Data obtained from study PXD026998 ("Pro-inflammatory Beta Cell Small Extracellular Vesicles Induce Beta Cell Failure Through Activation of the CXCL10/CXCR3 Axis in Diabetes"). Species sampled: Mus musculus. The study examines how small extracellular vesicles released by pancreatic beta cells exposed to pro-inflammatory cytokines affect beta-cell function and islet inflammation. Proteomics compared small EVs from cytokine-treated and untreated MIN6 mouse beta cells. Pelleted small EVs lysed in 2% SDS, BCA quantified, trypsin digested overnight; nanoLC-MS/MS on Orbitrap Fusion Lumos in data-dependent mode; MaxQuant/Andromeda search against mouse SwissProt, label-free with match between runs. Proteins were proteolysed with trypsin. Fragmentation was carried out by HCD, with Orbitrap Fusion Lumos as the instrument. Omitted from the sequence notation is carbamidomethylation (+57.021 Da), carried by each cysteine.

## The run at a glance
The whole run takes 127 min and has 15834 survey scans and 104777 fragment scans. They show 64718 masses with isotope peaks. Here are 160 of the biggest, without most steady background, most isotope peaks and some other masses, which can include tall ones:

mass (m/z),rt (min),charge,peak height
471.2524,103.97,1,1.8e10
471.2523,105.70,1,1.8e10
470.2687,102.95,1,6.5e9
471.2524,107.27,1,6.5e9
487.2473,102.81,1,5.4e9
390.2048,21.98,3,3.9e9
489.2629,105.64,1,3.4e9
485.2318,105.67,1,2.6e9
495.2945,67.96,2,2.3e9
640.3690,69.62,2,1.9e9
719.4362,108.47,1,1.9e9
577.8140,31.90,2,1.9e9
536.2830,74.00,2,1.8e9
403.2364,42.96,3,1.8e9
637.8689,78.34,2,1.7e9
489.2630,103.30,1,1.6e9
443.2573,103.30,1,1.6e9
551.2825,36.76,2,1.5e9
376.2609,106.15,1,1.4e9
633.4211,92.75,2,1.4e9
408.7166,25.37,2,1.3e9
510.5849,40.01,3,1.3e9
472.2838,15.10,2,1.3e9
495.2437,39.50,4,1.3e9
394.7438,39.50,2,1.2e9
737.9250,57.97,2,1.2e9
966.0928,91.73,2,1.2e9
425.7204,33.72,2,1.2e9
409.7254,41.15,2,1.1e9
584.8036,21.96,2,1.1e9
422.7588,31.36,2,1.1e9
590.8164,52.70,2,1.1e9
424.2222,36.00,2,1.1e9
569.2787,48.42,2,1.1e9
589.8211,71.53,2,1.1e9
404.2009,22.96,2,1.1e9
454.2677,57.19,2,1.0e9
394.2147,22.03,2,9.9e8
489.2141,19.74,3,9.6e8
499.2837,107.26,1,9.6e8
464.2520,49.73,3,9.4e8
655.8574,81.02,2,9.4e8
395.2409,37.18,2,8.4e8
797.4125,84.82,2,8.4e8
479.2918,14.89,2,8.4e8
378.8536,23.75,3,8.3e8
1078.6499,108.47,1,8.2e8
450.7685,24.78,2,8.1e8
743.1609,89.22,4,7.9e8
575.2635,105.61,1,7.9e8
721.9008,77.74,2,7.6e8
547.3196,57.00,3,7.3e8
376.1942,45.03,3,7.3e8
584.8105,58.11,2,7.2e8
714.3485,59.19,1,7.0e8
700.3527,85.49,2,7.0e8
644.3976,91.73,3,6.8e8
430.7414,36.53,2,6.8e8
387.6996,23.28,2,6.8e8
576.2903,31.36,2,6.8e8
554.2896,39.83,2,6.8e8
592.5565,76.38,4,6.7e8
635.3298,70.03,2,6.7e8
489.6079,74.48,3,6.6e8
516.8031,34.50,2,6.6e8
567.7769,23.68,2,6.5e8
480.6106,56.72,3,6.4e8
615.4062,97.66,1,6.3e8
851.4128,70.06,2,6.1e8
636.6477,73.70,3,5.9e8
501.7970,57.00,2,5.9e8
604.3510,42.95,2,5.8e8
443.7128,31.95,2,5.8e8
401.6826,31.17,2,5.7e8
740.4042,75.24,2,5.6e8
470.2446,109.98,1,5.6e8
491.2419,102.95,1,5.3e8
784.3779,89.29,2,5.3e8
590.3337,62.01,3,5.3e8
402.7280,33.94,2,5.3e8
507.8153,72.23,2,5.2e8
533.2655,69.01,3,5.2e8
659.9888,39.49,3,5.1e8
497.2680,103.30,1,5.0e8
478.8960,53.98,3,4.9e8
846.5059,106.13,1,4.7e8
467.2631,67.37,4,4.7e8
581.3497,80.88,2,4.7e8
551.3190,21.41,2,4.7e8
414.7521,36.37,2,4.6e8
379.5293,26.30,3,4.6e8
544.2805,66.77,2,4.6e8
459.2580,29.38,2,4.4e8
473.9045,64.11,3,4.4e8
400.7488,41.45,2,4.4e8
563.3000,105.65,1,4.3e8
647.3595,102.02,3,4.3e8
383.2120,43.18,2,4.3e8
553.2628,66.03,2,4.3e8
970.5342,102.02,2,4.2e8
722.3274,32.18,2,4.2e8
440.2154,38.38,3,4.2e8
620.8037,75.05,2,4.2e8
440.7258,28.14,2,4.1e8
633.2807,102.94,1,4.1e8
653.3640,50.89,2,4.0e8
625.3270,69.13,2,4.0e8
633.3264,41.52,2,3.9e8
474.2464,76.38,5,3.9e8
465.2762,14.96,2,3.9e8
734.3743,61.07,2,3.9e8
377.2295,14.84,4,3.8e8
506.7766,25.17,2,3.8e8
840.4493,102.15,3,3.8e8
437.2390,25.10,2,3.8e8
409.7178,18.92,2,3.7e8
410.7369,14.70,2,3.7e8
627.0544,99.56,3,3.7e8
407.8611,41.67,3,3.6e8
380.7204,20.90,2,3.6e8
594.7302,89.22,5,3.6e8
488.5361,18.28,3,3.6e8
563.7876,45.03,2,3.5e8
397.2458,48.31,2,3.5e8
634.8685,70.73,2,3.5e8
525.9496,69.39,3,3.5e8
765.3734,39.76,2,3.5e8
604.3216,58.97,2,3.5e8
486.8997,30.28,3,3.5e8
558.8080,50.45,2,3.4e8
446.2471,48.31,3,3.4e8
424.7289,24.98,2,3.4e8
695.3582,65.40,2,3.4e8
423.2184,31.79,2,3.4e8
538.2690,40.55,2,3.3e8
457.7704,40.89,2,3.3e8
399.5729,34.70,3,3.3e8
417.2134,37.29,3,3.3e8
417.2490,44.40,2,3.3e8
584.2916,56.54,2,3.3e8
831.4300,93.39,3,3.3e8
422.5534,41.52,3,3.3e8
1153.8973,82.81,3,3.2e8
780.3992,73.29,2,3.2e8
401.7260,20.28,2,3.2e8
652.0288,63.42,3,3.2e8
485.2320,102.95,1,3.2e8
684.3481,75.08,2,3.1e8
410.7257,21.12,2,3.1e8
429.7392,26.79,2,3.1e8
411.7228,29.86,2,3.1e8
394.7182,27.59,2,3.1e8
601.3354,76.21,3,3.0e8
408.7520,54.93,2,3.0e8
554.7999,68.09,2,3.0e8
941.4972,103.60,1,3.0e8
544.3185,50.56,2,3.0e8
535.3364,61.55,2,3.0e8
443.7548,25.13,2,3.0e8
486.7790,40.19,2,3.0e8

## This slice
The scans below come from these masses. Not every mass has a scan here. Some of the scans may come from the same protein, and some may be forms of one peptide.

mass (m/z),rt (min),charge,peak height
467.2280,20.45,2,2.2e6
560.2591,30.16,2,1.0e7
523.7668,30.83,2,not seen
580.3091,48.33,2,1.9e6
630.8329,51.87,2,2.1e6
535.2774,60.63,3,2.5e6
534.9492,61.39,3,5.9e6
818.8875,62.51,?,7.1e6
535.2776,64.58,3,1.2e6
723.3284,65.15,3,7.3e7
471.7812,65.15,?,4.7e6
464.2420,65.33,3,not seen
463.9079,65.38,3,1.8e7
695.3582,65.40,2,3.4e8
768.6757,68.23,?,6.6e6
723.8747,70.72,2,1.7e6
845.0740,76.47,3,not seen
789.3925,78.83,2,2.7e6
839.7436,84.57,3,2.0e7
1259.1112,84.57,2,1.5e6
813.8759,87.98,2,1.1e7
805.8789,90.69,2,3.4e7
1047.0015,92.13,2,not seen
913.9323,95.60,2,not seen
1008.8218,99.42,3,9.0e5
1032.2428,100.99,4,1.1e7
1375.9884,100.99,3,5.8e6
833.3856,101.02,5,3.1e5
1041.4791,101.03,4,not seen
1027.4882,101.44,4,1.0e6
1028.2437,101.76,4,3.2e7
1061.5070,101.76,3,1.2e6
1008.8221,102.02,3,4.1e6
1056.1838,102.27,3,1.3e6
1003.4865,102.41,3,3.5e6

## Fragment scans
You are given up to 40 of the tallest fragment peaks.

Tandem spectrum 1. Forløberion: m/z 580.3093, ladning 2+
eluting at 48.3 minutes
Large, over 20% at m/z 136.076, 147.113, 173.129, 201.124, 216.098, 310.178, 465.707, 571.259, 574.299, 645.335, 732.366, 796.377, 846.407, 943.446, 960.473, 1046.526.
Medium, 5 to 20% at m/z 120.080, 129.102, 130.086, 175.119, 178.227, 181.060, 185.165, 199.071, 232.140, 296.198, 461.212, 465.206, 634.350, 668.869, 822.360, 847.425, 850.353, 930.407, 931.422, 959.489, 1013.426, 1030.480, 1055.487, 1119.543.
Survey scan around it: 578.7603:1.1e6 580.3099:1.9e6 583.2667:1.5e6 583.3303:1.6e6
Peak assignments:
y1 +R	175.119
y2 +G	232.140
y4 +ND	461.212
y5 +I	574.299
y6 +A	645.335
y7 +S	732.366
y8 +N	846.407
y9 +I	959.489
y10 +S	1046.526
b2 +IS	201.124
b3-H2O	296.198
a2	173.129
Plausible peptides:
1. ISINSAINDGR (99%)

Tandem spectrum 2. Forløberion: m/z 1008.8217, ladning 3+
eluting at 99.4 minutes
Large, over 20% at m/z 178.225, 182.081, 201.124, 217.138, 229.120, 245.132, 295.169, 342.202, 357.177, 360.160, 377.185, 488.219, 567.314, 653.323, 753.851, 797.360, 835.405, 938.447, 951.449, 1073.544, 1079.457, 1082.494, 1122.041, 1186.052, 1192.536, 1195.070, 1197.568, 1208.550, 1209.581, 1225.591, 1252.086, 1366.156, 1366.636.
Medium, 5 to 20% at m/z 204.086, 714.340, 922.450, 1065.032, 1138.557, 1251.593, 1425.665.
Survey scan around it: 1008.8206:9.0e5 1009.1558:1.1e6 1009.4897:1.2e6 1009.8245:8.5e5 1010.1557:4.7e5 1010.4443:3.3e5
Peak assignments:
y1 +Y	182.081
y2 +I	295.169
b2 +ML	245.132
b3 +D	360.160
b4 +Q	488.219
b9	1079.457
b10 +I	1192.536
b19^2	1082.494
b22^2 +PQL	1251.593
y20-NH3^2	1138.557
b21-H2O^2	1186.052
a2	217.138
internal DII	342.202
internal LDQ	357.177
internal PQLID	567.314
b22^2 M+1	1252.086
Plausible peptides:
1. MLDQPFMTDIIEASSISHM[Oxidation]PQLIDIY (90%)

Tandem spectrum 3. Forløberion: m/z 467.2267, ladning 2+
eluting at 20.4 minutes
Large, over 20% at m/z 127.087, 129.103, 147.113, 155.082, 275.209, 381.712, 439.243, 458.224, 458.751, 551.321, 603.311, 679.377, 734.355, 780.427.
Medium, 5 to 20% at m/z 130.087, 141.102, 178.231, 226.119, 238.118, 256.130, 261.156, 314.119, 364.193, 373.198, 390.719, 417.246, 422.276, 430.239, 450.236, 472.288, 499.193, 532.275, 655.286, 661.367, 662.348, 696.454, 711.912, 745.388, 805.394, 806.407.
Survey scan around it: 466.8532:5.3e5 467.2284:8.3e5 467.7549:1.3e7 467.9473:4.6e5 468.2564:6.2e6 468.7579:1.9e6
Peak assignments:
y1 +K	147.113
y2 +N	261.156
y4 +GV	417.246
y5 +D	532.275
y6 +A	603.311
y7 +M	734.355
y8 +A	805.394
y1-H2O	129.103
y1-NH3	130.087
b3-NH3	314.119
b5-H2O	499.193
b7-H2O	655.286
precursor-H2O^2	458.224
Plausible peptides:
1. QAMADGVNK (99%)

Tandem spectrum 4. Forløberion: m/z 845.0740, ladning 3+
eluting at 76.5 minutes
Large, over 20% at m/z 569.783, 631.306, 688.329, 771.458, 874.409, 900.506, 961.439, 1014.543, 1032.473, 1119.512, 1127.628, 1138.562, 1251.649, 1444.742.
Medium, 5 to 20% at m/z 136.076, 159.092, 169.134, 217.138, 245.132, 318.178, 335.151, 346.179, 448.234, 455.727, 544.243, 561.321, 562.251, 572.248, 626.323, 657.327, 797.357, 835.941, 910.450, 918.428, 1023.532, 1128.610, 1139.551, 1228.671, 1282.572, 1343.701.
Peak assignments:
y3 +NGK	318.178
y6 +PTD	631.306
y7 +G	688.329
y8 +W	874.409
y9 +S	961.439
y10 +A	1032.473
y11 +S	1119.512
y12 +Y	1282.572
b5	572.248
b6^2 +P	335.151
b7 +Q	797.357
b8 +L	910.450
b8^2	455.727
b9 +I	1023.532
b10 +D	1138.562
b10^2	569.783
b11 +I	1251.649
b11^2	626.323
Imm-Y	136.076
Imm-W	159.092
Plausible peptides:
1. SISHM[Oxidation]PQLIDIYSASWGPTDNGK (99%)

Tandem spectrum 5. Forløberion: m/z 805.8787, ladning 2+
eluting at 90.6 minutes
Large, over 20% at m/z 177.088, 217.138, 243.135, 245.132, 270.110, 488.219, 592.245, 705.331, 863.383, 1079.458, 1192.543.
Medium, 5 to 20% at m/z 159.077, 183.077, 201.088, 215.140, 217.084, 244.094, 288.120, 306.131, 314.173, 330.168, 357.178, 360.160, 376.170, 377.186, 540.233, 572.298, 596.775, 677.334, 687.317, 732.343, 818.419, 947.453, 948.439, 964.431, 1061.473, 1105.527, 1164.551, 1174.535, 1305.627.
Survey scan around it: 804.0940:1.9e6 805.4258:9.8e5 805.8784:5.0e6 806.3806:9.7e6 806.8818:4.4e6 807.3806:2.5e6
Compared with scan 2, this peptide measures about 1413.70 Da lighter. The peaks in common include scan 2's b2, b3, b4, b9 and b10.
Peak assignments:
y2 +AS	177.088
y3 +E	306.131
b2 +ML	245.132
b3 +D	360.160
b4 +Q	488.219
b6 +PF	732.343
b7 +M	863.383
b8 +T	964.431
b9 +D	1079.458
b10 +I	1192.543
b11 +I	1305.627
y2-H2O	159.077
y3-H2O	288.120
y10-H2O	1105.527
b10-H2O	1174.535
a2	217.138
a10	1164.551
internal EA-H2O	183.077
internal EA	201.088
internal IE-CO	215.140
internal TD	217.084
internal IE	243.135
internal DQ	244.094
internal IEA	314.173
internal TDI	330.168
internal LDQ	357.178
internal PFM	376.170
internal PFMTD	592.245
internal PFMTDI	705.331
Plausible peptides:
1. MLDQPFMTDIIEAS (99%)

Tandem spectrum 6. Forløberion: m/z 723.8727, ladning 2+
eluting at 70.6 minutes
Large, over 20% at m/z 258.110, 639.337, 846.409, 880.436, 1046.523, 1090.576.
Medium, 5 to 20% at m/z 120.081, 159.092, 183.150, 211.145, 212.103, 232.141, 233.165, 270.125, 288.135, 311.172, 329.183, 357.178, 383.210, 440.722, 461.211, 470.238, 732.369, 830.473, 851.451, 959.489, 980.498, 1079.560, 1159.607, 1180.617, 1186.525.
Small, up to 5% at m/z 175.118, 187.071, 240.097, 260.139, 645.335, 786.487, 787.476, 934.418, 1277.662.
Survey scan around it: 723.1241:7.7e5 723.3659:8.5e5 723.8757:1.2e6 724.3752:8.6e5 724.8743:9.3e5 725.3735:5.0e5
Against scan 1, the neutral mass is about 287.13 Da heavier. Recurring here: scan 1's y1, y2, y4, y6, y7, y8, y9 and y10.
Peak assignments:
y1 +R	175.118
y2 +G	232.141
y4 +ND	461.211
y6 +AI	645.335
y7 +S	732.369
y8 +N	846.409
y9 +I	959.489
y10 +S	1046.523
y11 +I	1159.607
b2 +WT	288.135
b2-H2O	270.125
b3-H2O	383.210
b4-H2O	470.238
a2	260.139
Imm-W	159.092
Plausible peptides:
1. WTISINSAINDGR (99%)

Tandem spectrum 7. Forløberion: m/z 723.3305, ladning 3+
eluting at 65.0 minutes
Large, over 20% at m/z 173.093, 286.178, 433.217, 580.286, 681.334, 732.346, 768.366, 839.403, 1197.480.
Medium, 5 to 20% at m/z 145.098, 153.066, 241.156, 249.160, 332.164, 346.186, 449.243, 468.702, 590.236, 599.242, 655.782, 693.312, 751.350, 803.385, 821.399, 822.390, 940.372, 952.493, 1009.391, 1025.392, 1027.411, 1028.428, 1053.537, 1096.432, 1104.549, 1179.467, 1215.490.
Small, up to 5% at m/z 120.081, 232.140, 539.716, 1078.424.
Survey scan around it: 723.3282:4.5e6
Peak assignments:
y2 +GR	232.140
y3 +N	346.186
y4 +S	433.217
y5 +F	580.286
y6 +T	681.334
y7 +S	768.366
y8 +A	839.403
y9 +L	952.493
y10 +T	1053.537
b2 +TA	173.093
b3 +L	286.178
b4 +Y	449.243
b6 +DE	693.312
b8 +SC	940.372
b9 +S	1027.411
b11 +ST	1215.490
y6-H2O^2	332.164
y8-H2O	821.399
b9-H2O	1009.391
b10-H2O	1096.432
b11-H2O	1197.480
a2	145.098
Imm-F	120.081
Plausible peptides:
1. TALYDESCSSTLASTFSNGR via the M+1 peak (99%)

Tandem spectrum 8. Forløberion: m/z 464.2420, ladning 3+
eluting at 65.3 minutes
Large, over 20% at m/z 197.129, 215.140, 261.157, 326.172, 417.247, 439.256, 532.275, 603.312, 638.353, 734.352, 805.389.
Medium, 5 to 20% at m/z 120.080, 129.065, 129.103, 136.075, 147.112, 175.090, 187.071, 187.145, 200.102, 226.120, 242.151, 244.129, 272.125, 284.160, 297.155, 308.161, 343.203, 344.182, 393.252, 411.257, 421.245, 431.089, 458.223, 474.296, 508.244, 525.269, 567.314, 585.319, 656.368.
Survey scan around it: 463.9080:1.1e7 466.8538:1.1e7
Peak assignments:
y1 +K	147.112
y2 +N	261.157
y4 +GV	417.247
y5 +D	532.275
y6 +A	603.312
y7 +M	734.352
y8 +A	805.389
b3 +ELT	344.182
b5 +LQ	585.319
b6 +A	656.368
y1-H2O	129.103
y2-NH3	244.129
y3-NH3	343.203
b3-H2O	326.172
b4-H2O	439.256
b5-H2O	567.314
b6-H2O	638.353
a2	215.140
internal AD	187.071
internal QA	200.102
internal LQ	242.151
internal DGV	272.125
Plausible peptides:
1. ELTLQAMADGVNK via the M+1 peak (99%)

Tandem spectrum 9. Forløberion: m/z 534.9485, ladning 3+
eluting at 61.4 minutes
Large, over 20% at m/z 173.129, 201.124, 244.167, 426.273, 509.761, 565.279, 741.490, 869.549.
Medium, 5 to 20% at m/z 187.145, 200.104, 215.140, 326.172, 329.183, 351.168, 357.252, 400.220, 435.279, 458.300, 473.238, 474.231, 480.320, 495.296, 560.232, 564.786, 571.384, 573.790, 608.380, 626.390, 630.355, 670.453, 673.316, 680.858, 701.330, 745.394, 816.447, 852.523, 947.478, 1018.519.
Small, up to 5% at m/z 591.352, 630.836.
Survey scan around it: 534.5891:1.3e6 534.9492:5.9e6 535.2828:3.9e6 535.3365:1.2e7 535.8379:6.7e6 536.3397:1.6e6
Peak assignments:
y7	745.394
y8 +A	816.447
y9 +M	947.478
y10 +A	1018.519
y10^2	509.761
y11^2 +Q	573.790
y13^2 +TL	680.858
y11-H2O^2	564.786
y11-NH3^2	565.279
b3-H2O	326.172
a2	215.140
Plausible peptides:
1. ELTLQAMADGVNKGR (90%)
Another precursor seems to contribute: TVQAVLTIPK [z=2] - b2 201.124, y2 244.167, b3 329.183, y3 357.252, b4 400.220, y4 458.300, y5 571.384, y6 670.453, y7 741.490, y8 869.549

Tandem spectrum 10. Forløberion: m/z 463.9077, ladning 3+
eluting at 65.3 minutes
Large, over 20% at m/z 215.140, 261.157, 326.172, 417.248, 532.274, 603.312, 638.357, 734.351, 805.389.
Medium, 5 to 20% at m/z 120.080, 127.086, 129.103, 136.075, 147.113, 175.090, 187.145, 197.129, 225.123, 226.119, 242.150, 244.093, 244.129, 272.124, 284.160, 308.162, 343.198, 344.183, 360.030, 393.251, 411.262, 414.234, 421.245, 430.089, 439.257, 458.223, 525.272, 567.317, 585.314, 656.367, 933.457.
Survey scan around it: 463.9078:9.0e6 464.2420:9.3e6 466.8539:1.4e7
Relative to scan 9, the neutral mass is about 213.12 Da lighter. Shifted by that mass: that scan's y7 to 532.274 (y5 here), y8 to 603.312 (y6 here), y9 to 734.351 (y7 here), y10 to 805.389 (y8 here).
Peak assignments:
y1 +K	147.113
y2 +N	261.157
y4 +GV	417.248
y5 +D	532.274
y6 +A	603.312
y7 +M	734.351
y8 +A	805.389
y9 +Q	933.457
b3 +ELT	344.183
b6 +LQA	656.367
y1-H2O	129.103
y2-NH3	244.129
y3-NH3	343.198
b2-H2O	225.123
b3-H2O	326.172
b4-H2O	439.257
b5-H2O	567.317
b6-H2O	638.357
a2	215.140
internal LQ	242.150
internal ADG	244.093
internal DGV	272.124
internal TLQA	414.234
Plausible peptides:
1. ELTLQAMADGVNK (99%)

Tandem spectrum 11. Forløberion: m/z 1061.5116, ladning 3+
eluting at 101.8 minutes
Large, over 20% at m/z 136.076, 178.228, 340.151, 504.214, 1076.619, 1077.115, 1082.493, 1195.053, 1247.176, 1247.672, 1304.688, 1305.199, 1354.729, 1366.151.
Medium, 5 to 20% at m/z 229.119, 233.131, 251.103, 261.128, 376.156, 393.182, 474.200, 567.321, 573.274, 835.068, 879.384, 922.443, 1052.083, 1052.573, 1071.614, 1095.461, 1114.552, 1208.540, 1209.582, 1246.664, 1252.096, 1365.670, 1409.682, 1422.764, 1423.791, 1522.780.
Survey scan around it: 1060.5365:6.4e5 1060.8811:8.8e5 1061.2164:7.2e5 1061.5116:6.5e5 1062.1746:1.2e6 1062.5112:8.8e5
Peak assignments:
y3 +YSA	340.151
b2 +M[Oxidation]L	261.128
b3 +D	376.156
b4 +Q	504.214
b7 +PFM	879.384
b9 +TD	1095.461
b10 +I	1208.540
b19^2	1082.493
b21^2 +PQ	1195.053
b24^2 +LID	1365.670
y17-H2O^2	922.443
y22-NH3^2	1209.582
a2	233.131
Imm-Y	136.076
Plausible peptides:
1. M[Oxidation]LDQPFMTDIIEASSISHMPQLIDIYSA (90%)

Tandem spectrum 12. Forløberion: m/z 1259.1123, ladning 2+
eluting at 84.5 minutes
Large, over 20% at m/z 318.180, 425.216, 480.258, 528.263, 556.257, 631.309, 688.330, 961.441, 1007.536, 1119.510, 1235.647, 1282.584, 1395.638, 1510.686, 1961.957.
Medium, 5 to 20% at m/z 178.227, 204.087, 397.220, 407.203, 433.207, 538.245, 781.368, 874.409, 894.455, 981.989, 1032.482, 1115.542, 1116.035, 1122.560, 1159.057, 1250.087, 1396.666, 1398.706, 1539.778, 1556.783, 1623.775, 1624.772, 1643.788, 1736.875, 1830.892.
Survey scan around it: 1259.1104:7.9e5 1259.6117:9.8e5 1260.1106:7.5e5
Against scan 4, this peptide measures about 15.99 Da lighter. The peaks in common include scan 4's y3, y6, y7, y8, y9, y10, y11 and y12. Shifted by that mass: scan 4's b5 to 556.257, b7 to 781.368, b8 to 894.455, b9 to 1007.536, b10 to 1122.560.
Peak assignments:
y3 +NGK	318.180
y4 +D	433.207
y6 +PT	631.309
y7 +G	688.330
y8 +W	874.409
y9 +S	961.441
y10 +A	1032.482
y11 +S	1119.510
y12 +Y	1282.584
y13 +I	1395.638
y14 +D	1510.686
y15 +I	1623.775
y16 +L	1736.875
y18 +PQ	1961.957
y20^2 +HM	1115.542
y21^2 +S	1159.057
b4	425.216
b5 +M	556.257
b7 +PQ	781.368
b8 +L	894.455
b9 +I	1007.536
b10 +D	1122.560
b11 +I	1235.647
b12 +Y	1398.706
b14 +SA	1556.783
b4-H2O	407.203
b5-H2O	538.245
b14-NH3	1539.778
a4	397.220
a5	528.263
y20^2 M+1	1116.035
y15 M+1	1624.772
Plausible peptides:
1. SISHMPQLIDIYSASWGPTDNGK (99%)

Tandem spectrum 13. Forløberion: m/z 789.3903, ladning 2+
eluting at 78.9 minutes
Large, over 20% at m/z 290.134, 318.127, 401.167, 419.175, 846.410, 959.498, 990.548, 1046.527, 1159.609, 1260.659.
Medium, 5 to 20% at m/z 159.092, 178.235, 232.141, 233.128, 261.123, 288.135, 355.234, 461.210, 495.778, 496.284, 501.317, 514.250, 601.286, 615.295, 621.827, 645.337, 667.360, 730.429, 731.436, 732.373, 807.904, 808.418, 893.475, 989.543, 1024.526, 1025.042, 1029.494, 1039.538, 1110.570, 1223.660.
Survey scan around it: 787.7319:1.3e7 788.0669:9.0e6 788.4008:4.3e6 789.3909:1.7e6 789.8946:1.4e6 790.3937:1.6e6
Relative to scan 6, the neutral mass is about 131.04 Da heavier. Shared peaks include that scan's y2, y4, y6, y9, y10 and y11. Moved by the same mass: scan 6's b2 to 419.175 (b3 here).
Peak assignments:
y2 +GR	232.141
y4 +ND	461.210
y6 +AI	645.337
y9 +INS	959.498
y10 +S	1046.527
y11 +I	1159.609
y12 +T	1260.659
b2 +MW	318.127
b3 +T	419.175
b6 +ISI	732.373
b7 +N	846.410
y10-NH3	1029.494
y12-H2O^2	621.827
b3-H2O	401.167
b4-H2O	514.250
b5-H2O	601.286
a2	290.134
internal WT	288.135
Imm-W	159.092
Plausible peptides:
1. MWTISINSAINDGR (99%)

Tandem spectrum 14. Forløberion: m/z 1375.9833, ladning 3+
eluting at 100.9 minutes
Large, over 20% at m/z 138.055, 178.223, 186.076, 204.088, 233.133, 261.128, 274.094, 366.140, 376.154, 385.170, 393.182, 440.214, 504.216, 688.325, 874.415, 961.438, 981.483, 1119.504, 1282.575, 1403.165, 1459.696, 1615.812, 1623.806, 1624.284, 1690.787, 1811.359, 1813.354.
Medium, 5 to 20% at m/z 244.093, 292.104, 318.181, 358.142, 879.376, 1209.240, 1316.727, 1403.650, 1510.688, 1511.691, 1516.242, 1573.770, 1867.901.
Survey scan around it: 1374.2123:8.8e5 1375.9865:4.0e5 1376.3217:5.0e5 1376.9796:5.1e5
Peak assignments:
y3 +NGK	318.181
y7	688.325
y8 +W	874.415
y9 +S	961.438
y11 +SA	1119.504
y12 +Y	1282.575
y14 +DI	1510.688
y26^2	1403.165
y27^2 +I	1459.696
y28^2 +I	1516.242
y29^2 +D	1573.770
y30^2 +T	1624.284
b2 +M[Oxidation]L	261.128
b3 +D	376.154
b4 +Q	504.216
b7 +PFM	879.376
b3-H2O	358.142
b4-CH4SO	440.214
a2	233.133
internal DQ	244.093
y14 M+1	1511.691
Plausible peptides:
1. M[Oxidation]LDQPFMTDIIEASSISHMPQ[Deamidated]LIDIYSASWGPTDNGK (50%)
2. another sequence or form (50%)

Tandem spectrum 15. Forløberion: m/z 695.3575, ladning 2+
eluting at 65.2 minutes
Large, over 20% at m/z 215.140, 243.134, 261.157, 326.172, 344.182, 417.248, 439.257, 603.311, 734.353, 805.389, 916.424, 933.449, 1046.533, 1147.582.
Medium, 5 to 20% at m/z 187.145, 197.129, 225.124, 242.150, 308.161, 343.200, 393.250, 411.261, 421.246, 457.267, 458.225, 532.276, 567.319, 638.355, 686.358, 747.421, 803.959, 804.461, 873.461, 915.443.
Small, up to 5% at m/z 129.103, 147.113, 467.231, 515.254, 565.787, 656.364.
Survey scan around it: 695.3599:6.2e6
Same neutral mass as scan 10, at another charge and at about the same time. Shared peaks include that scan's y1, y2, y4, y5, y6, y7, y8 and y9.
Peak assignments:
y1 +K	147.113
y2 +N	261.157
y4 +GV	417.248
y5 +D	532.276
y6 +A	603.311
y7 +M	734.353
y8 +A	805.389
y9 +Q	933.449
y9^2	467.231
y10 +L	1046.533
y11 +T	1147.582
b2 +EL	243.134
b3 +T	344.182
b4 +L	457.267
b6 +QA	656.364
y1-H2O	129.103
y3-NH3	343.200
y9-H2O	915.443
y9-NH3	916.424
y9-H2O^2	458.225
y11-NH3^2	565.787
b2-H2O	225.124
b3-H2O	326.172
b4-H2O	439.257
b5-H2O	567.319
b6-H2O	638.355
a2	215.140
precursor-H2O^2	686.358
internal LQ	242.150
Plausible peptides:
1. ELTLQAMADGVNK (99%)

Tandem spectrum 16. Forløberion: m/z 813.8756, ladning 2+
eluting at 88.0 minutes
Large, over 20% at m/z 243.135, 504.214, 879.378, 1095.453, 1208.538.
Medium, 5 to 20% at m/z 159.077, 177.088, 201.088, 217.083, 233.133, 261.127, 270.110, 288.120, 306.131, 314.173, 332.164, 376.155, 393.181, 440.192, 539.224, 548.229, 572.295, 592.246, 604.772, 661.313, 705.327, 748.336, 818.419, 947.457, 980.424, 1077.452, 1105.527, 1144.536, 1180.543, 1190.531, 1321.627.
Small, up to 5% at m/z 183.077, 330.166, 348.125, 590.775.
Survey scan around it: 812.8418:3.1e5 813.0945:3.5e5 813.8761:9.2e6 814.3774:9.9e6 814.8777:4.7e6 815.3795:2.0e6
Against scan 5, this peptide measures about 15.99 Da heavier. Recurring here: that scan's y2 and y3. Moved by the same mass: that scan's b2 to 261.127, b3 to 376.155, b4 to 504.214, b6 to 748.336, b7 to 879.378.
Peak assignments:
y2 +AS	177.088
y3 +E	306.131
b2 +M[Oxidation]L	261.127
b3 +D	376.155
b4 +Q	504.214
b6 +PF	748.336
b7 +M	879.378
b8 +T	980.424
b9 +D	1095.453
b10 +I	1208.538
b11 +I	1321.627
y2-H2O	159.077
y3-H2O	288.120
y10-H2O	1105.527
b10-CH4SO	1144.536
b10-H2O	1190.531
a2	233.133
a10	1180.543
internal EA-H2O	183.077
internal EA	201.088
internal TD	217.083
internal IE	243.135
internal IEA	314.173
internal TDI	330.166
internal MTD	348.125
internal PFMTD	592.246
internal PFMTDI	705.327
Plausible peptides:
1. M[Oxidation]LDQPFMTDIIEAS (99%)

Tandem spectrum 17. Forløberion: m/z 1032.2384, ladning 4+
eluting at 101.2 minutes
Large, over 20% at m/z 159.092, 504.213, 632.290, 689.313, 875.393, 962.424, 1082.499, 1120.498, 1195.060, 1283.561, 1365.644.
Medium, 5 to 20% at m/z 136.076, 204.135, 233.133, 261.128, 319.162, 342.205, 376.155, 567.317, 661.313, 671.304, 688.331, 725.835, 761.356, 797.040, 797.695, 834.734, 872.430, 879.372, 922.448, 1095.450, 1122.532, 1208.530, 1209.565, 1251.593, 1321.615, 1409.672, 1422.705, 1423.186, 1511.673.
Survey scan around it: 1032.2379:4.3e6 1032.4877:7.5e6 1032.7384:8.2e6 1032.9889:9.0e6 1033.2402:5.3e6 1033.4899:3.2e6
Compared with scan 11, the neutral mass is about 943.41 Da heavier. Shared peaks include that scan's b3, b4, b7, b9, b10, b19^2, b21^2 and b24^2. Shifted by that mass: that scan's y3 to 1283.561 (y12 here).
Peak assignments:
y2 +GK	204.135
y3 +N[Deamidated]	319.162
y6 +PTD	632.290
y7 +G	689.313
y8 +W	875.393
y9 +S	962.424
y11 +SA	1120.498
y12 +Y	1283.561
y14 +DI	1511.673
b2 +M[Oxidation]L	261.128
b3 +D	376.155
b4 +Q	504.213
b7 +PFM	879.372
b9 +TD	1095.450
b10 +I	1208.530
b11 +I	1321.615
b19^2	1082.499
b21^2 +PQ	1195.060
b22^2 +L	1251.593
b24^2 +ID	1365.644
y7-H2O	671.304
a2	233.133
internal DII	342.205
internal PQLID	567.317
Imm-Y	136.076
Imm-W	159.092
Plausible peptides:
1. M[Oxidation]LDQPFMTDIIEASSISHMPQLIDIYSASWGPTDN[Deamidated]GK (98%)

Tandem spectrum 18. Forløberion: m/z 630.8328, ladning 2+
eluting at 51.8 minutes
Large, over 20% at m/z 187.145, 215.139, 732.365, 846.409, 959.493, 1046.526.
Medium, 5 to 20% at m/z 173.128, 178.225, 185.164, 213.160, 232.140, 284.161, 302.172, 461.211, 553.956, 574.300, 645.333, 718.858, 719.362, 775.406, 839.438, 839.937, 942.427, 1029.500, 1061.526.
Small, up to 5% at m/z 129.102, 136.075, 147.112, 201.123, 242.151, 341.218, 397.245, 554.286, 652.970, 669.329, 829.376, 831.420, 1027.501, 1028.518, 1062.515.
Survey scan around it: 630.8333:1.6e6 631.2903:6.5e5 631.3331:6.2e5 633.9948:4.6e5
Against scan 1, the neutral mass is about 101.05 Da heavier. The peaks in common include scan 1's y2, y4, y5, y6, y7, y8, y9 and y10. Shifted by that mass: scan 1's b2 to 302.172 (b3 here).
Peak assignments:
y2 +GR	232.140
y4 +ND	461.211
y5 +I	574.300
y6 +A	645.333
y7 +S	732.365
y8 +N	846.409
y9 +I	959.493
y10 +S	1046.526
b2 +TI	215.139
b3 +S	302.172
y8-NH3	829.376
y10-H2O	1028.518
y10-NH3	1029.500
b3-H2O	284.161
b4-H2O	397.245
a2	187.145
internal IS-CO	173.128
internal IS	201.123
Plausible peptides:
1. TISINSAINDGR (99%)

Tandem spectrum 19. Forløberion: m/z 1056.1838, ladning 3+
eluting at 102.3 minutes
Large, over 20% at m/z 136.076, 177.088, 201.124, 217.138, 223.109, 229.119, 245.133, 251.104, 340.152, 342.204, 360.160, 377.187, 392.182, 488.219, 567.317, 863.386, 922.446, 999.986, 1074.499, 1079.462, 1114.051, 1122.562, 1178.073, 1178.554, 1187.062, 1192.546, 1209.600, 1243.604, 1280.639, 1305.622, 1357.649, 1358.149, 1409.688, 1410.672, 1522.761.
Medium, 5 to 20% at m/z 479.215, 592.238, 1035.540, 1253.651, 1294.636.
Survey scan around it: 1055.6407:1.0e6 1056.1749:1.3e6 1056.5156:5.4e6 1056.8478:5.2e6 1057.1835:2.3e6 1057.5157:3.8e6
Compared with scan 11, the neutral mass is about 15.98 Da lighter. Shared peaks include scan 11's y3. Shifted by that mass, divided by the ion's charge: scan 11's b4 to 488.219, b7 to 863.386, b9 to 1079.462, b10 to 1192.546, b19^2 to 1074.499.
Peak assignments:
y2 +SA	177.088
y3 +Y	340.152
b2 +ML	245.133
b3 +D	360.160
b4 +Q	488.219
b7 +PFM	863.386
b9 +TD	1079.462
b10 +I	1192.546
b11 +I	1305.622
b19^2	1074.499
b21^2 +PQ	1187.062
b22^2 +L	1243.604
b24^2 +ID	1357.649
y17-H2O^2	922.446
y19-H2O^2	1035.540
y22-NH3^2	1209.600
b18-H2O^2	999.986
b21-NH3^2	1178.554
a2	217.138
internal SI	201.124
internal YS-CO	223.109
internal LD	229.119
internal YS	251.104
internal DII	342.204
internal DIY	392.182
internal DIYS	479.215
internal PQLID	567.317
Imm-Y	136.076
b24^2 M+1	1358.149
Plausible peptides:
1. MLDQPFMTDIIEASSISHMPQLIDIYSA (90%)

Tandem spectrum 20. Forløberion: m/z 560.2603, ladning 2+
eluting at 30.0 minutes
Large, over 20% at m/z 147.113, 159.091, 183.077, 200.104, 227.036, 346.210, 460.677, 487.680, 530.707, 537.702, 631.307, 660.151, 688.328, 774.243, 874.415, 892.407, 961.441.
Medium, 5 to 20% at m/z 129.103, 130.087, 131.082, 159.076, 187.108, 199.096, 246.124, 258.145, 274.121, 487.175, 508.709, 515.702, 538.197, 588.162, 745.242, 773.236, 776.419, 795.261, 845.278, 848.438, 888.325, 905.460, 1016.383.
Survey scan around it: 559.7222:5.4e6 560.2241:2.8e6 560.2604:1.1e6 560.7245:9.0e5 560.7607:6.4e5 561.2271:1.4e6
Relative to scan 12, this peptide measures about 1397.70 Da lighter. Shared peaks include that scan's y6, y7, y8 and y9. Moved by the same mass: scan 12's b14 to 159.076 (b2 here).
Peak assignments:
y1 +K	147.113
y6	631.307
y7 +G	688.328
y8 +W	874.415
y9 +S	961.441
b2 +SA	159.076
y1-H2O	129.103
y1-NH3	130.087
y2-NH3	187.108
a2	131.082
Imm-W	159.091
Plausible peptides:
1. SASWGPTDNGK (99%)

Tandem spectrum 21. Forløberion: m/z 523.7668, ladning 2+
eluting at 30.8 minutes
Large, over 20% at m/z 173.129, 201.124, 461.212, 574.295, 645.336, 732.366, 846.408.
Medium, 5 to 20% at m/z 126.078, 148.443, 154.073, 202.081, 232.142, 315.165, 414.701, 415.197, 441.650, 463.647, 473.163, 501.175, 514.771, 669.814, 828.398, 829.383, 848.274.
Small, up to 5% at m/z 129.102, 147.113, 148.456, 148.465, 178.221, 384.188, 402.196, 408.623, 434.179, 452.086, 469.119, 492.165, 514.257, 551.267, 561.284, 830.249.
Against scan 1, the neutral mass is about 113.09 Da lighter. Recurring here: scan 1's y2, y4, y5, y6, y7 and y8.
Peak assignments:
y2 +GR	232.142
y4 +ND	461.212
y5 +I	574.295
y6 +A	645.336
y7 +S	732.366
y8 +N	846.408
b2 +SI	201.124
b3 +N	315.165
b4 +S	402.196
y8-H2O	828.398
y8-NH3	829.383
y8-H2O^2	414.701
y8-NH3^2	415.197
b4-H2O	384.188
a2	173.129
internal NS	202.081
Plausible peptides:
1. SINSAINDGR (99%)

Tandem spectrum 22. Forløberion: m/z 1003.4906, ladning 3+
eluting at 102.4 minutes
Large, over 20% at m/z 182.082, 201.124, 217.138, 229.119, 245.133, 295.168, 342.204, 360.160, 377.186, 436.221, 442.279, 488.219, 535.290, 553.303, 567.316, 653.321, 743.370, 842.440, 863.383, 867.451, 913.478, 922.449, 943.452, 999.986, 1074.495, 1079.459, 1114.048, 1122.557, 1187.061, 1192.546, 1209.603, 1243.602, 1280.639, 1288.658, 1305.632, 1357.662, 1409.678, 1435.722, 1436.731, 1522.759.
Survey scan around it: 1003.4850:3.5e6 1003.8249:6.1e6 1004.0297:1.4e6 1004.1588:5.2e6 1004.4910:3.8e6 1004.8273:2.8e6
Compared with scan 2, the neutral mass is about 15.99 Da lighter. Shared peaks include that scan's b2, b3, b4, b9, b10, y1 and y2. Shifted by that mass, divided by the ion's charge: that scan's b19^2 to 1074.495, b22^2 to 1243.602.
Peak assignments:
y1 +Y	182.082
y2 +I	295.168
b2 +ML	245.133
b3 +D	360.160
b4 +Q	488.219
b7 +PFM	863.383
b9 +TD	1079.459
b10 +I	1192.546
b11 +I	1305.632
b19^2	1074.495
b21^2 +PQ	1187.061
b22^2 +L	1243.602
b24^2 +ID	1357.662
y13-H2O^2	743.370
b18-H2O^2	999.986
a2	217.138
internal DII	342.204
internal PQLID	567.316
Plausible peptides:
1. MLDQPFMTDIIEASSISHMPQLIDIY (90%)

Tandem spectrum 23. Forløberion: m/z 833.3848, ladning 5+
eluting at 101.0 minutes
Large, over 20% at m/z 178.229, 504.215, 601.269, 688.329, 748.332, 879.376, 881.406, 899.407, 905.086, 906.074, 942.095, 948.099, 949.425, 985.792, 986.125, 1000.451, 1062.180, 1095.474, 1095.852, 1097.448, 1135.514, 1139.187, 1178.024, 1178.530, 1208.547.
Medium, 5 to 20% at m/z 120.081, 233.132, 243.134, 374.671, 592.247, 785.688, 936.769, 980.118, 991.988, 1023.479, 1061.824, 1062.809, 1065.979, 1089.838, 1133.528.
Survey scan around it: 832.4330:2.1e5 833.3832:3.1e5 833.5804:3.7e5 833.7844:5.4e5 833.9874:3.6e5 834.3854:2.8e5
Peak assignments:
y7	688.329
y18^2	1000.451
y19^2 +M	1065.979
y21^2 +SH	1178.024
y21^3	785.688
y24^3 +SSI	881.406
y25^3 +A	905.086
y26^3 +E	948.099
y27^3 +I	985.792
y28^3 +I	1023.479
y29^3 +D	1061.824
y31^3 +MT	1139.187
b4	504.215
b5 +P	601.269
b6 +F	748.332
b7 +M	879.376
b10 +TDI	1208.547
a2	233.132
internal IE	243.134
internal PFMTD	592.247
Imm-F	120.081
y27^3 M+1	986.125
y21^2 M+1	1178.530
Plausible peptides:
1. M[Oxidation]LDQPFMTDIIEASSISHMPQLIDIYSASWGPTDNGK, carrying a calcium ion in place of two protons (+37.947 Da) at an undetermined site (40%)
2. another sequence or form (60%)

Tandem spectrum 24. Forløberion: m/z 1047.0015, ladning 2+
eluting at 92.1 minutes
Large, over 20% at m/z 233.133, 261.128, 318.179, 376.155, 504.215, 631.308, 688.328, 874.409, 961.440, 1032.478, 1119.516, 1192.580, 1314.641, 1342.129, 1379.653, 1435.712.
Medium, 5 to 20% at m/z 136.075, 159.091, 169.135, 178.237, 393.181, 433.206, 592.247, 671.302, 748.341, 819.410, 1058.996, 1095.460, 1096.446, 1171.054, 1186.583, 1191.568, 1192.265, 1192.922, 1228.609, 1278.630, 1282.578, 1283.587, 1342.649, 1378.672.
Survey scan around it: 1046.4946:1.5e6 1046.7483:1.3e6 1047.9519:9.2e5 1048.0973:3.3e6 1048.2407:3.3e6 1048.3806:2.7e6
Relative to scan 12, this peptide measures about 424.22 Da lighter. The peaks in common include scan 12's y4, y6, y7, y8, y9, y10, y11 and y12.
Peak assignments:
y3 +NGK	318.179
y4 +D	433.206
y6 +PT	631.308
y7 +G	688.328
y8 +W	874.409
y9 +S	961.440
y10 +A	1032.478
y11 +S	1119.516
y12 +Y	1282.578
y7-NH3	671.302
Imm-Y	136.075
Imm-W	159.091
y12 M+1	1283.587
Plausible peptides:
1. MPQLIDIYSASWGPTDNGK (90%)

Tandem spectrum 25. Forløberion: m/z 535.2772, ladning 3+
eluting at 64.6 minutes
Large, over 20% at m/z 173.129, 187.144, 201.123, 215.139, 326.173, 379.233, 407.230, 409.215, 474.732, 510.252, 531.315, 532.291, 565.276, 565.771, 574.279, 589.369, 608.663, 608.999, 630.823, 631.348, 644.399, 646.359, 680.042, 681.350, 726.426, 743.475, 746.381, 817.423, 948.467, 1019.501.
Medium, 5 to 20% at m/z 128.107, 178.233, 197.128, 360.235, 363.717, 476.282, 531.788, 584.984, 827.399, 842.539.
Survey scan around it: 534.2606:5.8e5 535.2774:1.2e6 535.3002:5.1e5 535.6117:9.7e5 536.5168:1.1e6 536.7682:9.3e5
Against scan 9, this peptide measures about 0.99 Da heavier. Shifted by that mass, divided by the ion's charge: that scan's y7 to 746.381, y8 to 817.423, y9 to 948.467, y10 to 1019.501, y10^2 to 510.252.
Peak assignments:
y3 +KGR	360.235
y6 +GVN[Deamidated]	631.348
y7 +D	746.381
y8 +A	817.423
y8^2	409.215
y9 +M	948.467
y9^2	474.732
y10 +A	1019.501
y10^2	510.252
y11^2 +Q	574.279
y12^2 +L	630.823
y13^2 +T	681.350
y11-H2O^2	565.276
y11-NH3^2	565.771
b3-H2O	326.173
a2	215.139
Plausible peptides:
1. ELTLQAMADGVN[Deamidated]KGR (95%)

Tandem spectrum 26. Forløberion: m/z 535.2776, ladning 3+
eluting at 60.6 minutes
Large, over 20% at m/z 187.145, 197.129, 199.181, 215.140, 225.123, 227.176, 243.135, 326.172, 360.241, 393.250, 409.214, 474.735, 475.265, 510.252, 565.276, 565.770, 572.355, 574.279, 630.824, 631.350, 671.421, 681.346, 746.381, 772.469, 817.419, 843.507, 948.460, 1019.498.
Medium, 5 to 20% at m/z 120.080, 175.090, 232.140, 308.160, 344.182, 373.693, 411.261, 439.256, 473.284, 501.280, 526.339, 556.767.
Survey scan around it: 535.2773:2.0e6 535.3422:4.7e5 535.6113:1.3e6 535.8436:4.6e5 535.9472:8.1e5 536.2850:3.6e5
The same precursor as scan 25, but 4 min earlier. Shared peaks include scan 25's y8^2, y9, y9^2, y10, y10^2, y11^2, y12^2 and y13^2.
Peak assignments:
y2 +GR	232.140
y3 +K	360.241
y4 +N[Deamidated]	475.265
y6 +GV	631.350
y7 +D	746.381
y7^2	373.693
y8 +A	817.419
y8^2	409.214
y9 +M	948.460
y9^2	474.735
y10 +A	1019.498
y10^2	510.252
y11^2 +Q	574.279
y12^2 +L	630.824
y13^2 +T	681.346
b2 +EL	243.135
b3 +T	344.182
y11-H2O^2	565.276
y11-NH3^2	565.770
b2-H2O	225.123
b3-H2O	326.172
b4-H2O	439.256
a2	215.140
Plausible peptides:
1. ELTLQAMADGVN[Deamidated]KGR (99%)

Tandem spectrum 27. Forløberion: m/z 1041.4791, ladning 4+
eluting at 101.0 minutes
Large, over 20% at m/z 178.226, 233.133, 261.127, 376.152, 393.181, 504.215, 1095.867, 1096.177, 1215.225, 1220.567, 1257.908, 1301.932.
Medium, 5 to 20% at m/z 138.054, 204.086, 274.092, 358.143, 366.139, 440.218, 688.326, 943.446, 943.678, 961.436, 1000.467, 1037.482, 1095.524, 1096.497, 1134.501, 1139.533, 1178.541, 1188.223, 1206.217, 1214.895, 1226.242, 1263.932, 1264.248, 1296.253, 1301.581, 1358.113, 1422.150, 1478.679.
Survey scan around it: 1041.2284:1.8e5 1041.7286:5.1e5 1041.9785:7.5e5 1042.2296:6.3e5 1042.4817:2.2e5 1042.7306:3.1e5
Peak assignments:
y7	688.326
y9 +SW	961.436
y18^2	1000.467
y20^2 +HM	1134.501
y30^3	1095.524
y32^3 +FM	1188.223
y33^3 +P	1220.567
y35^3 +DQ	1301.581
b2 +M[Oxidation]L	261.127
b3 +D	376.152
b4 +Q	504.215
b3-H2O	358.143
a2	233.133
y30^3 M+1	1095.867
Plausible peptides:
1. M[Oxidation]LDQPFMTDIIEASSISHMPQLIDIYSASWGPTDNGK, carrying a calcium ion in place of two protons (+37.947 Da) at an undetermined site (40%)
2. another sequence or form (60%)

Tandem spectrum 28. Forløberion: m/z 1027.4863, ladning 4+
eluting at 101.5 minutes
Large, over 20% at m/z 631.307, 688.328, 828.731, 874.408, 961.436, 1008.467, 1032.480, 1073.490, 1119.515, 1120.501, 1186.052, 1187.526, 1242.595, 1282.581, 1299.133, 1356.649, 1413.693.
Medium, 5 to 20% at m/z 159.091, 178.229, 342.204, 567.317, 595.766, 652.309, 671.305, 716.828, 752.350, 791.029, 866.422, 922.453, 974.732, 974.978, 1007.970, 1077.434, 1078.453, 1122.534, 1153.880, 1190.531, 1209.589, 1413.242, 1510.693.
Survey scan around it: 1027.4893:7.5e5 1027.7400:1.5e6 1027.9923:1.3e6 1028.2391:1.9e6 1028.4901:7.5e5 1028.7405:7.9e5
Peak assignments:
y6	631.307
y7 +G	688.328
y8 +W	874.408
y9 +S	961.436
y10 +A	1032.480
y11 +S	1119.515
y12 +Y	1282.581
y14 +DI	1510.693
b9	1077.434
b10 +I	1190.531
b18^2	1007.970
b19^2 +M	1073.490
b21^2 +PQ	1186.052
b22^2 +L	1242.595
b23^2 +I	1299.133
b24^2 +D	1356.649
y7-NH3	671.305
internal DII	342.204
internal PQLID	567.317
Imm-W	159.091
b18^2 M+1	1008.467
Plausible peptides:
1. MLD[Dehydrated]QPFM[Oxidation]TDIIEASSISHMPQLIDIYSASWGPTDNGK (10%)
2. M[Oxidation]LD[Dehydrated]QPFMTDIIEASSISHMPQLIDIYSASWGPTDNGK (10%)
3. M[Oxidation]LDQPFMT[Dehydrated]DIIEASSISHMPQLIDIYSASWGPTDNGK (10%)
4. M[Oxidation]LDQPFMTD[Dehydrated]IIEASSISHMPQLIDIYSASWGPTDNGK (10%)
5. another sequence or form (60%)
Localization is not certain.

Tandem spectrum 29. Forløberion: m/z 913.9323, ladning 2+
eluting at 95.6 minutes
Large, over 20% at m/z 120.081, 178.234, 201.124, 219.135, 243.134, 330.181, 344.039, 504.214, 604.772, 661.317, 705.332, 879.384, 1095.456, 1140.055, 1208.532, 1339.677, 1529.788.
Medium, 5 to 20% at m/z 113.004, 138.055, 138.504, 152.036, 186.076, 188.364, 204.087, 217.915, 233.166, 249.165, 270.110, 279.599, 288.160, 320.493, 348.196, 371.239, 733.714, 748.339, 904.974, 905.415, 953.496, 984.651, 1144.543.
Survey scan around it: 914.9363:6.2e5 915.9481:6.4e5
Against scan 16, the neutral mass is about 200.11 Da heavier. The peaks in common include scan 16's b4, b6, b7, b9 and b10.
Peak assignments:
y2 +SI	219.135
b4	504.214
b6 +PF	748.339
b7 +M	879.384
b9 +TD	1095.456
b10 +I	1208.532
y2-H2O	201.124
y3-H2O	288.160
b10-CH4SO	1144.543
precursor-NH3^2	905.415
internal IE	243.134
internal PFMTDI	705.332
Imm-F	120.081
Plausible peptides:
1. M[Oxidation]LDQPFMTDIIEASSI (90%)

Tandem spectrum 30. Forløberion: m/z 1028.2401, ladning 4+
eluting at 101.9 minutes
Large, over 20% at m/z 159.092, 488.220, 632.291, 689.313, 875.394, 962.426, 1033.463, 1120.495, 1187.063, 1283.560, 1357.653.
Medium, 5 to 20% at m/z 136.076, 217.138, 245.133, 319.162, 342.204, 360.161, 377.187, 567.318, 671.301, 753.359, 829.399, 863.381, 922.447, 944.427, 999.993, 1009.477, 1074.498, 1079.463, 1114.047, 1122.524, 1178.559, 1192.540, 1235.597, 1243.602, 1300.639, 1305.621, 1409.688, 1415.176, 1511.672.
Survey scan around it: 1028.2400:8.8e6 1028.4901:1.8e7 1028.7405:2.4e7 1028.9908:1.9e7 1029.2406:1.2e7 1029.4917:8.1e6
Against scan 17, the neutral mass is about 15.99 Da lighter. Shared peaks include that scan's y3, y6, y7, y8, y9, y11, y12 and y14. Shifted by that mass: scan 17's b2 to 245.133, b3 to 360.161, b4 to 488.220, b7 to 863.381, b9 to 1079.463.
Peak assignments:
y3 +N[Deamidated]GK	319.162
y6 +PTD	632.291
y7 +G	689.313
y8 +W	875.394
y9 +S	962.426
y10 +A	1033.463
y11 +S	1120.495
y12 +Y	1283.560
y14 +DI	1511.672
b2 +ML	245.133
b3 +D	360.161
b4 +Q	488.220
b7 +PFM	863.381
b9 +TD	1079.463
b10 +I	1192.540
b11 +I	1305.621
b19^2	1074.498
b21^2 +PQ	1187.063
b22^2 +L	1243.602
b24^2 +ID	1357.653
y7-H2O	671.301
a2	217.138
internal DII	342.204
internal PQLID	567.318
Imm-Y	136.076
Imm-W	159.092
Plausible peptides:
1. MLDQPFMTDIIEASSISHMPQLIDIYSASWGPTDN[Deamidated]GK (95%)

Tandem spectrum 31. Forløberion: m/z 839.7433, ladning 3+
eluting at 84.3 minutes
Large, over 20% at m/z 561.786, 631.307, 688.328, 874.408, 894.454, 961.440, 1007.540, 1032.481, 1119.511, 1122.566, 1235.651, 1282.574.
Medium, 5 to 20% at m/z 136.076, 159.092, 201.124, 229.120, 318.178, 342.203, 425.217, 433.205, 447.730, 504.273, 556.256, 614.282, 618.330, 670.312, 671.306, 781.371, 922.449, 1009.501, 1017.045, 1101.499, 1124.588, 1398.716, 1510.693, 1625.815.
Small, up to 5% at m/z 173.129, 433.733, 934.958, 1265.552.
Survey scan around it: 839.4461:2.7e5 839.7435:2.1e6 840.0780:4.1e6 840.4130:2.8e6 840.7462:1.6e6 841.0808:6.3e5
The same neutral mass as scan 12, at another charge and at about the same time. Recurring here: that scan's y6, y7, y8, y9, y10, y11, y12 and y14.
Peak assignments:
y3 +NGK	318.178
y4 +D	433.205
y6 +PT	631.307
y7 +G	688.328
y8 +W	874.408
y9 +S	961.440
y10 +A	1032.481
y11 +S	1119.511
y12 +Y	1282.574
y14 +DI	1510.693
b2 +SI	201.124
b4 +SH	425.217
b5 +M	556.256
b7 +PQ	781.371
b8 +L	894.454
b8^2	447.730
b9 +I	1007.540
b9^2	504.273
b10 +D	1122.566
b10^2	561.786
b11 +I	1235.651
b11^2	618.330
b12 +Y	1398.716
y6-NH3	614.282
y7-H2O	670.312
y7-NH3	671.306
y11-H2O	1101.499
y12-NH3	1265.552
b15-H2O	1625.815
b17-H2O^2	934.958
a2	173.129
internal ID	229.120
internal LID	342.203
Imm-Y	136.076
Imm-W	159.092
Plausible peptides:
1. SISHMPQLIDIYSASWGPTDNGK (99%)

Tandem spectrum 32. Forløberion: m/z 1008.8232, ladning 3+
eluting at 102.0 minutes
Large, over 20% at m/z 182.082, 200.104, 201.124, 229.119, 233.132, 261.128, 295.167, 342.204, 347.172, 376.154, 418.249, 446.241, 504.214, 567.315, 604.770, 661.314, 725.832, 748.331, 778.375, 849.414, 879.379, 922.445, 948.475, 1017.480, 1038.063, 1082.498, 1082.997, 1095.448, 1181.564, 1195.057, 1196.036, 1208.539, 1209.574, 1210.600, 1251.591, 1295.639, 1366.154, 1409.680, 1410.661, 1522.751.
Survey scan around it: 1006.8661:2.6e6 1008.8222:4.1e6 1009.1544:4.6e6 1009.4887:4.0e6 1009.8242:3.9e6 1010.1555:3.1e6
Same precursor as scan 2, but 3 min later. A modification may sit on another residue here, which would move the fragments between the two sites. The peaks in common include that scan's b19^2, b22^2, y1 and y2.
Peak assignments:
y1 +Y	182.082
y2 +I	295.167
b2 +M[Oxidation]L	261.128
b3 +D	376.154
b4 +Q	504.214
b6 +PF	748.331
b7 +M	879.379
b9 +TD	1095.448
b10 +I	1208.539
b19^2	1082.498
b21^2 +PQ	1195.057
b22^2 +L	1251.591
a2	233.132
internal DII	342.204
internal PQLID	567.315
b19^2 M+1	1082.997
Plausible peptides:
1. M[Oxidation]LDQPFMTDIIEASSISHMPQLIDIY (90%)

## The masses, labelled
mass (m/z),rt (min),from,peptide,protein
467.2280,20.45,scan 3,QAMADGVNK,Pcsk2
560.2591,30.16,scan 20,SASWGPTDNGK,Pcsk2
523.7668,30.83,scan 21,SINSAINDGR,Pcsk2
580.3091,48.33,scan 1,ISINSAINDGR,Pcsk2
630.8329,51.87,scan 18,TISINSAINDGR,Pcsk2
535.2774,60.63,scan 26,ELTLQAMADGVN[Deamidated]KGR,Pcsk2
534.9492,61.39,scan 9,ELTLQAMADGVNKGR,Pcsk2
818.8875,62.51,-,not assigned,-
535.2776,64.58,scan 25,ELTLQAMADGVN[Deamidated]KGR,Pcsk2
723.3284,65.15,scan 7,TALYDESCSSTLASTFSNGR via the M+1 peak,Pcsk2
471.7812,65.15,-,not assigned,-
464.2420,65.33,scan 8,ELTLQAMADGVNK via the M+1 peak,Pcsk2
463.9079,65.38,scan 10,ELTLQAMADGVNK,Pcsk2
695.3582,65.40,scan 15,ELTLQAMADGVNK,Pcsk2
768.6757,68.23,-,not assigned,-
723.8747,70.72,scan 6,WTISINSAINDGR,Pcsk2
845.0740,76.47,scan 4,SISHM[Oxidation]PQLIDIYSASWGPTDNGK,Pcsk2
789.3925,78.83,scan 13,MWTISINSAINDGR,Pcsk2
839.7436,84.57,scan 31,SISHMPQLIDIYSASWGPTDNGK,Pcsk2
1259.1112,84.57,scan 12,SISHMPQLIDIYSASWGPTDNGK,Pcsk2
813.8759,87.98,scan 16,M[Oxidation]LDQPFMTDIIEAS,Pcsk2
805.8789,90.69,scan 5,MLDQPFMTDIIEAS,Pcsk2
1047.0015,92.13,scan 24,MPQLIDIYSASWGPTDNGK,Pcsk2
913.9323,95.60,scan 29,M[Oxidation]LDQPFMTDIIEASSI,Pcsk2
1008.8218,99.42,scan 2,MLDQPFMTDIIEASSISHM[Oxidation]PQLIDIY,Pcsk2
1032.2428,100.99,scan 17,M[Oxidation]LDQPFMTDIIEASSISHMPQLIDIYSASWGPTDN[Deamidated]GK,Pcsk2
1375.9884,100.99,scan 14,M[Oxidation]LDQPFMTDIIEASSISHMPQ[Deamidated]LIDIYSASWGPTDNGK (only a guess),"Pcsk2, if the peptide is right"
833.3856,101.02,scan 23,"M[Oxidation]LDQPFMTDIIEASSISHMPQLIDIYSASWGPTDNGK plus a calcium ion in place of two protons (+37.947 Da), site not determined (only a guess)","Pcsk2, if the peptide is right"
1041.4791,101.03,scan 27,"M[Oxidation]LDQPFMTDIIEASSISHMPQLIDIYSASWGPTDNGK and a calcium ion in place of two protons (+37.947 Da), position not fixed by the fragments (only a guess)","Pcsk2, if the peptide is right"
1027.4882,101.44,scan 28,MLD[Dehydrated]QPFM[Oxidation]TDIIEASSISHMPQLIDIYSASWGPTDNGK (only a guess),"Pcsk2, if the peptide is right"
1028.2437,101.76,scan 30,MLDQPFMTDIIEASSISHMPQLIDIYSASWGPTDN[Deamidated]GK,Pcsk2
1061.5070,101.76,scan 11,M[Oxidation]LDQPFMTDIIEASSISHMPQLIDIYSA,Pcsk2
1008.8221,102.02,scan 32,M[Oxidation]LDQPFMTDIIEASSISHMPQLIDIY,Pcsk2
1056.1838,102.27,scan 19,MLDQPFMTDIIEASSISHMPQLIDIYSA,Pcsk2
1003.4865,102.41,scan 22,MLDQPFMTDIIEASSISHMPQLIDIY,Pcsk2

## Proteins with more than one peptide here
- Scans 1, 2, 3, 4, 5, 6, 7, 8, 9, 10, 11, 12, 13, 15, 16, 17, 18, 19, 20, 21, 22, 24, 25, 26, 29, 30, 31 and 32: 17 peptides of Neuroendocrine convertase 2 (Pcsk2, P21661). These scans cover residues 239-275, 282-296 and 325-358 of its 637 residues. Scans 14, 23, 27 and 28 may belong here too.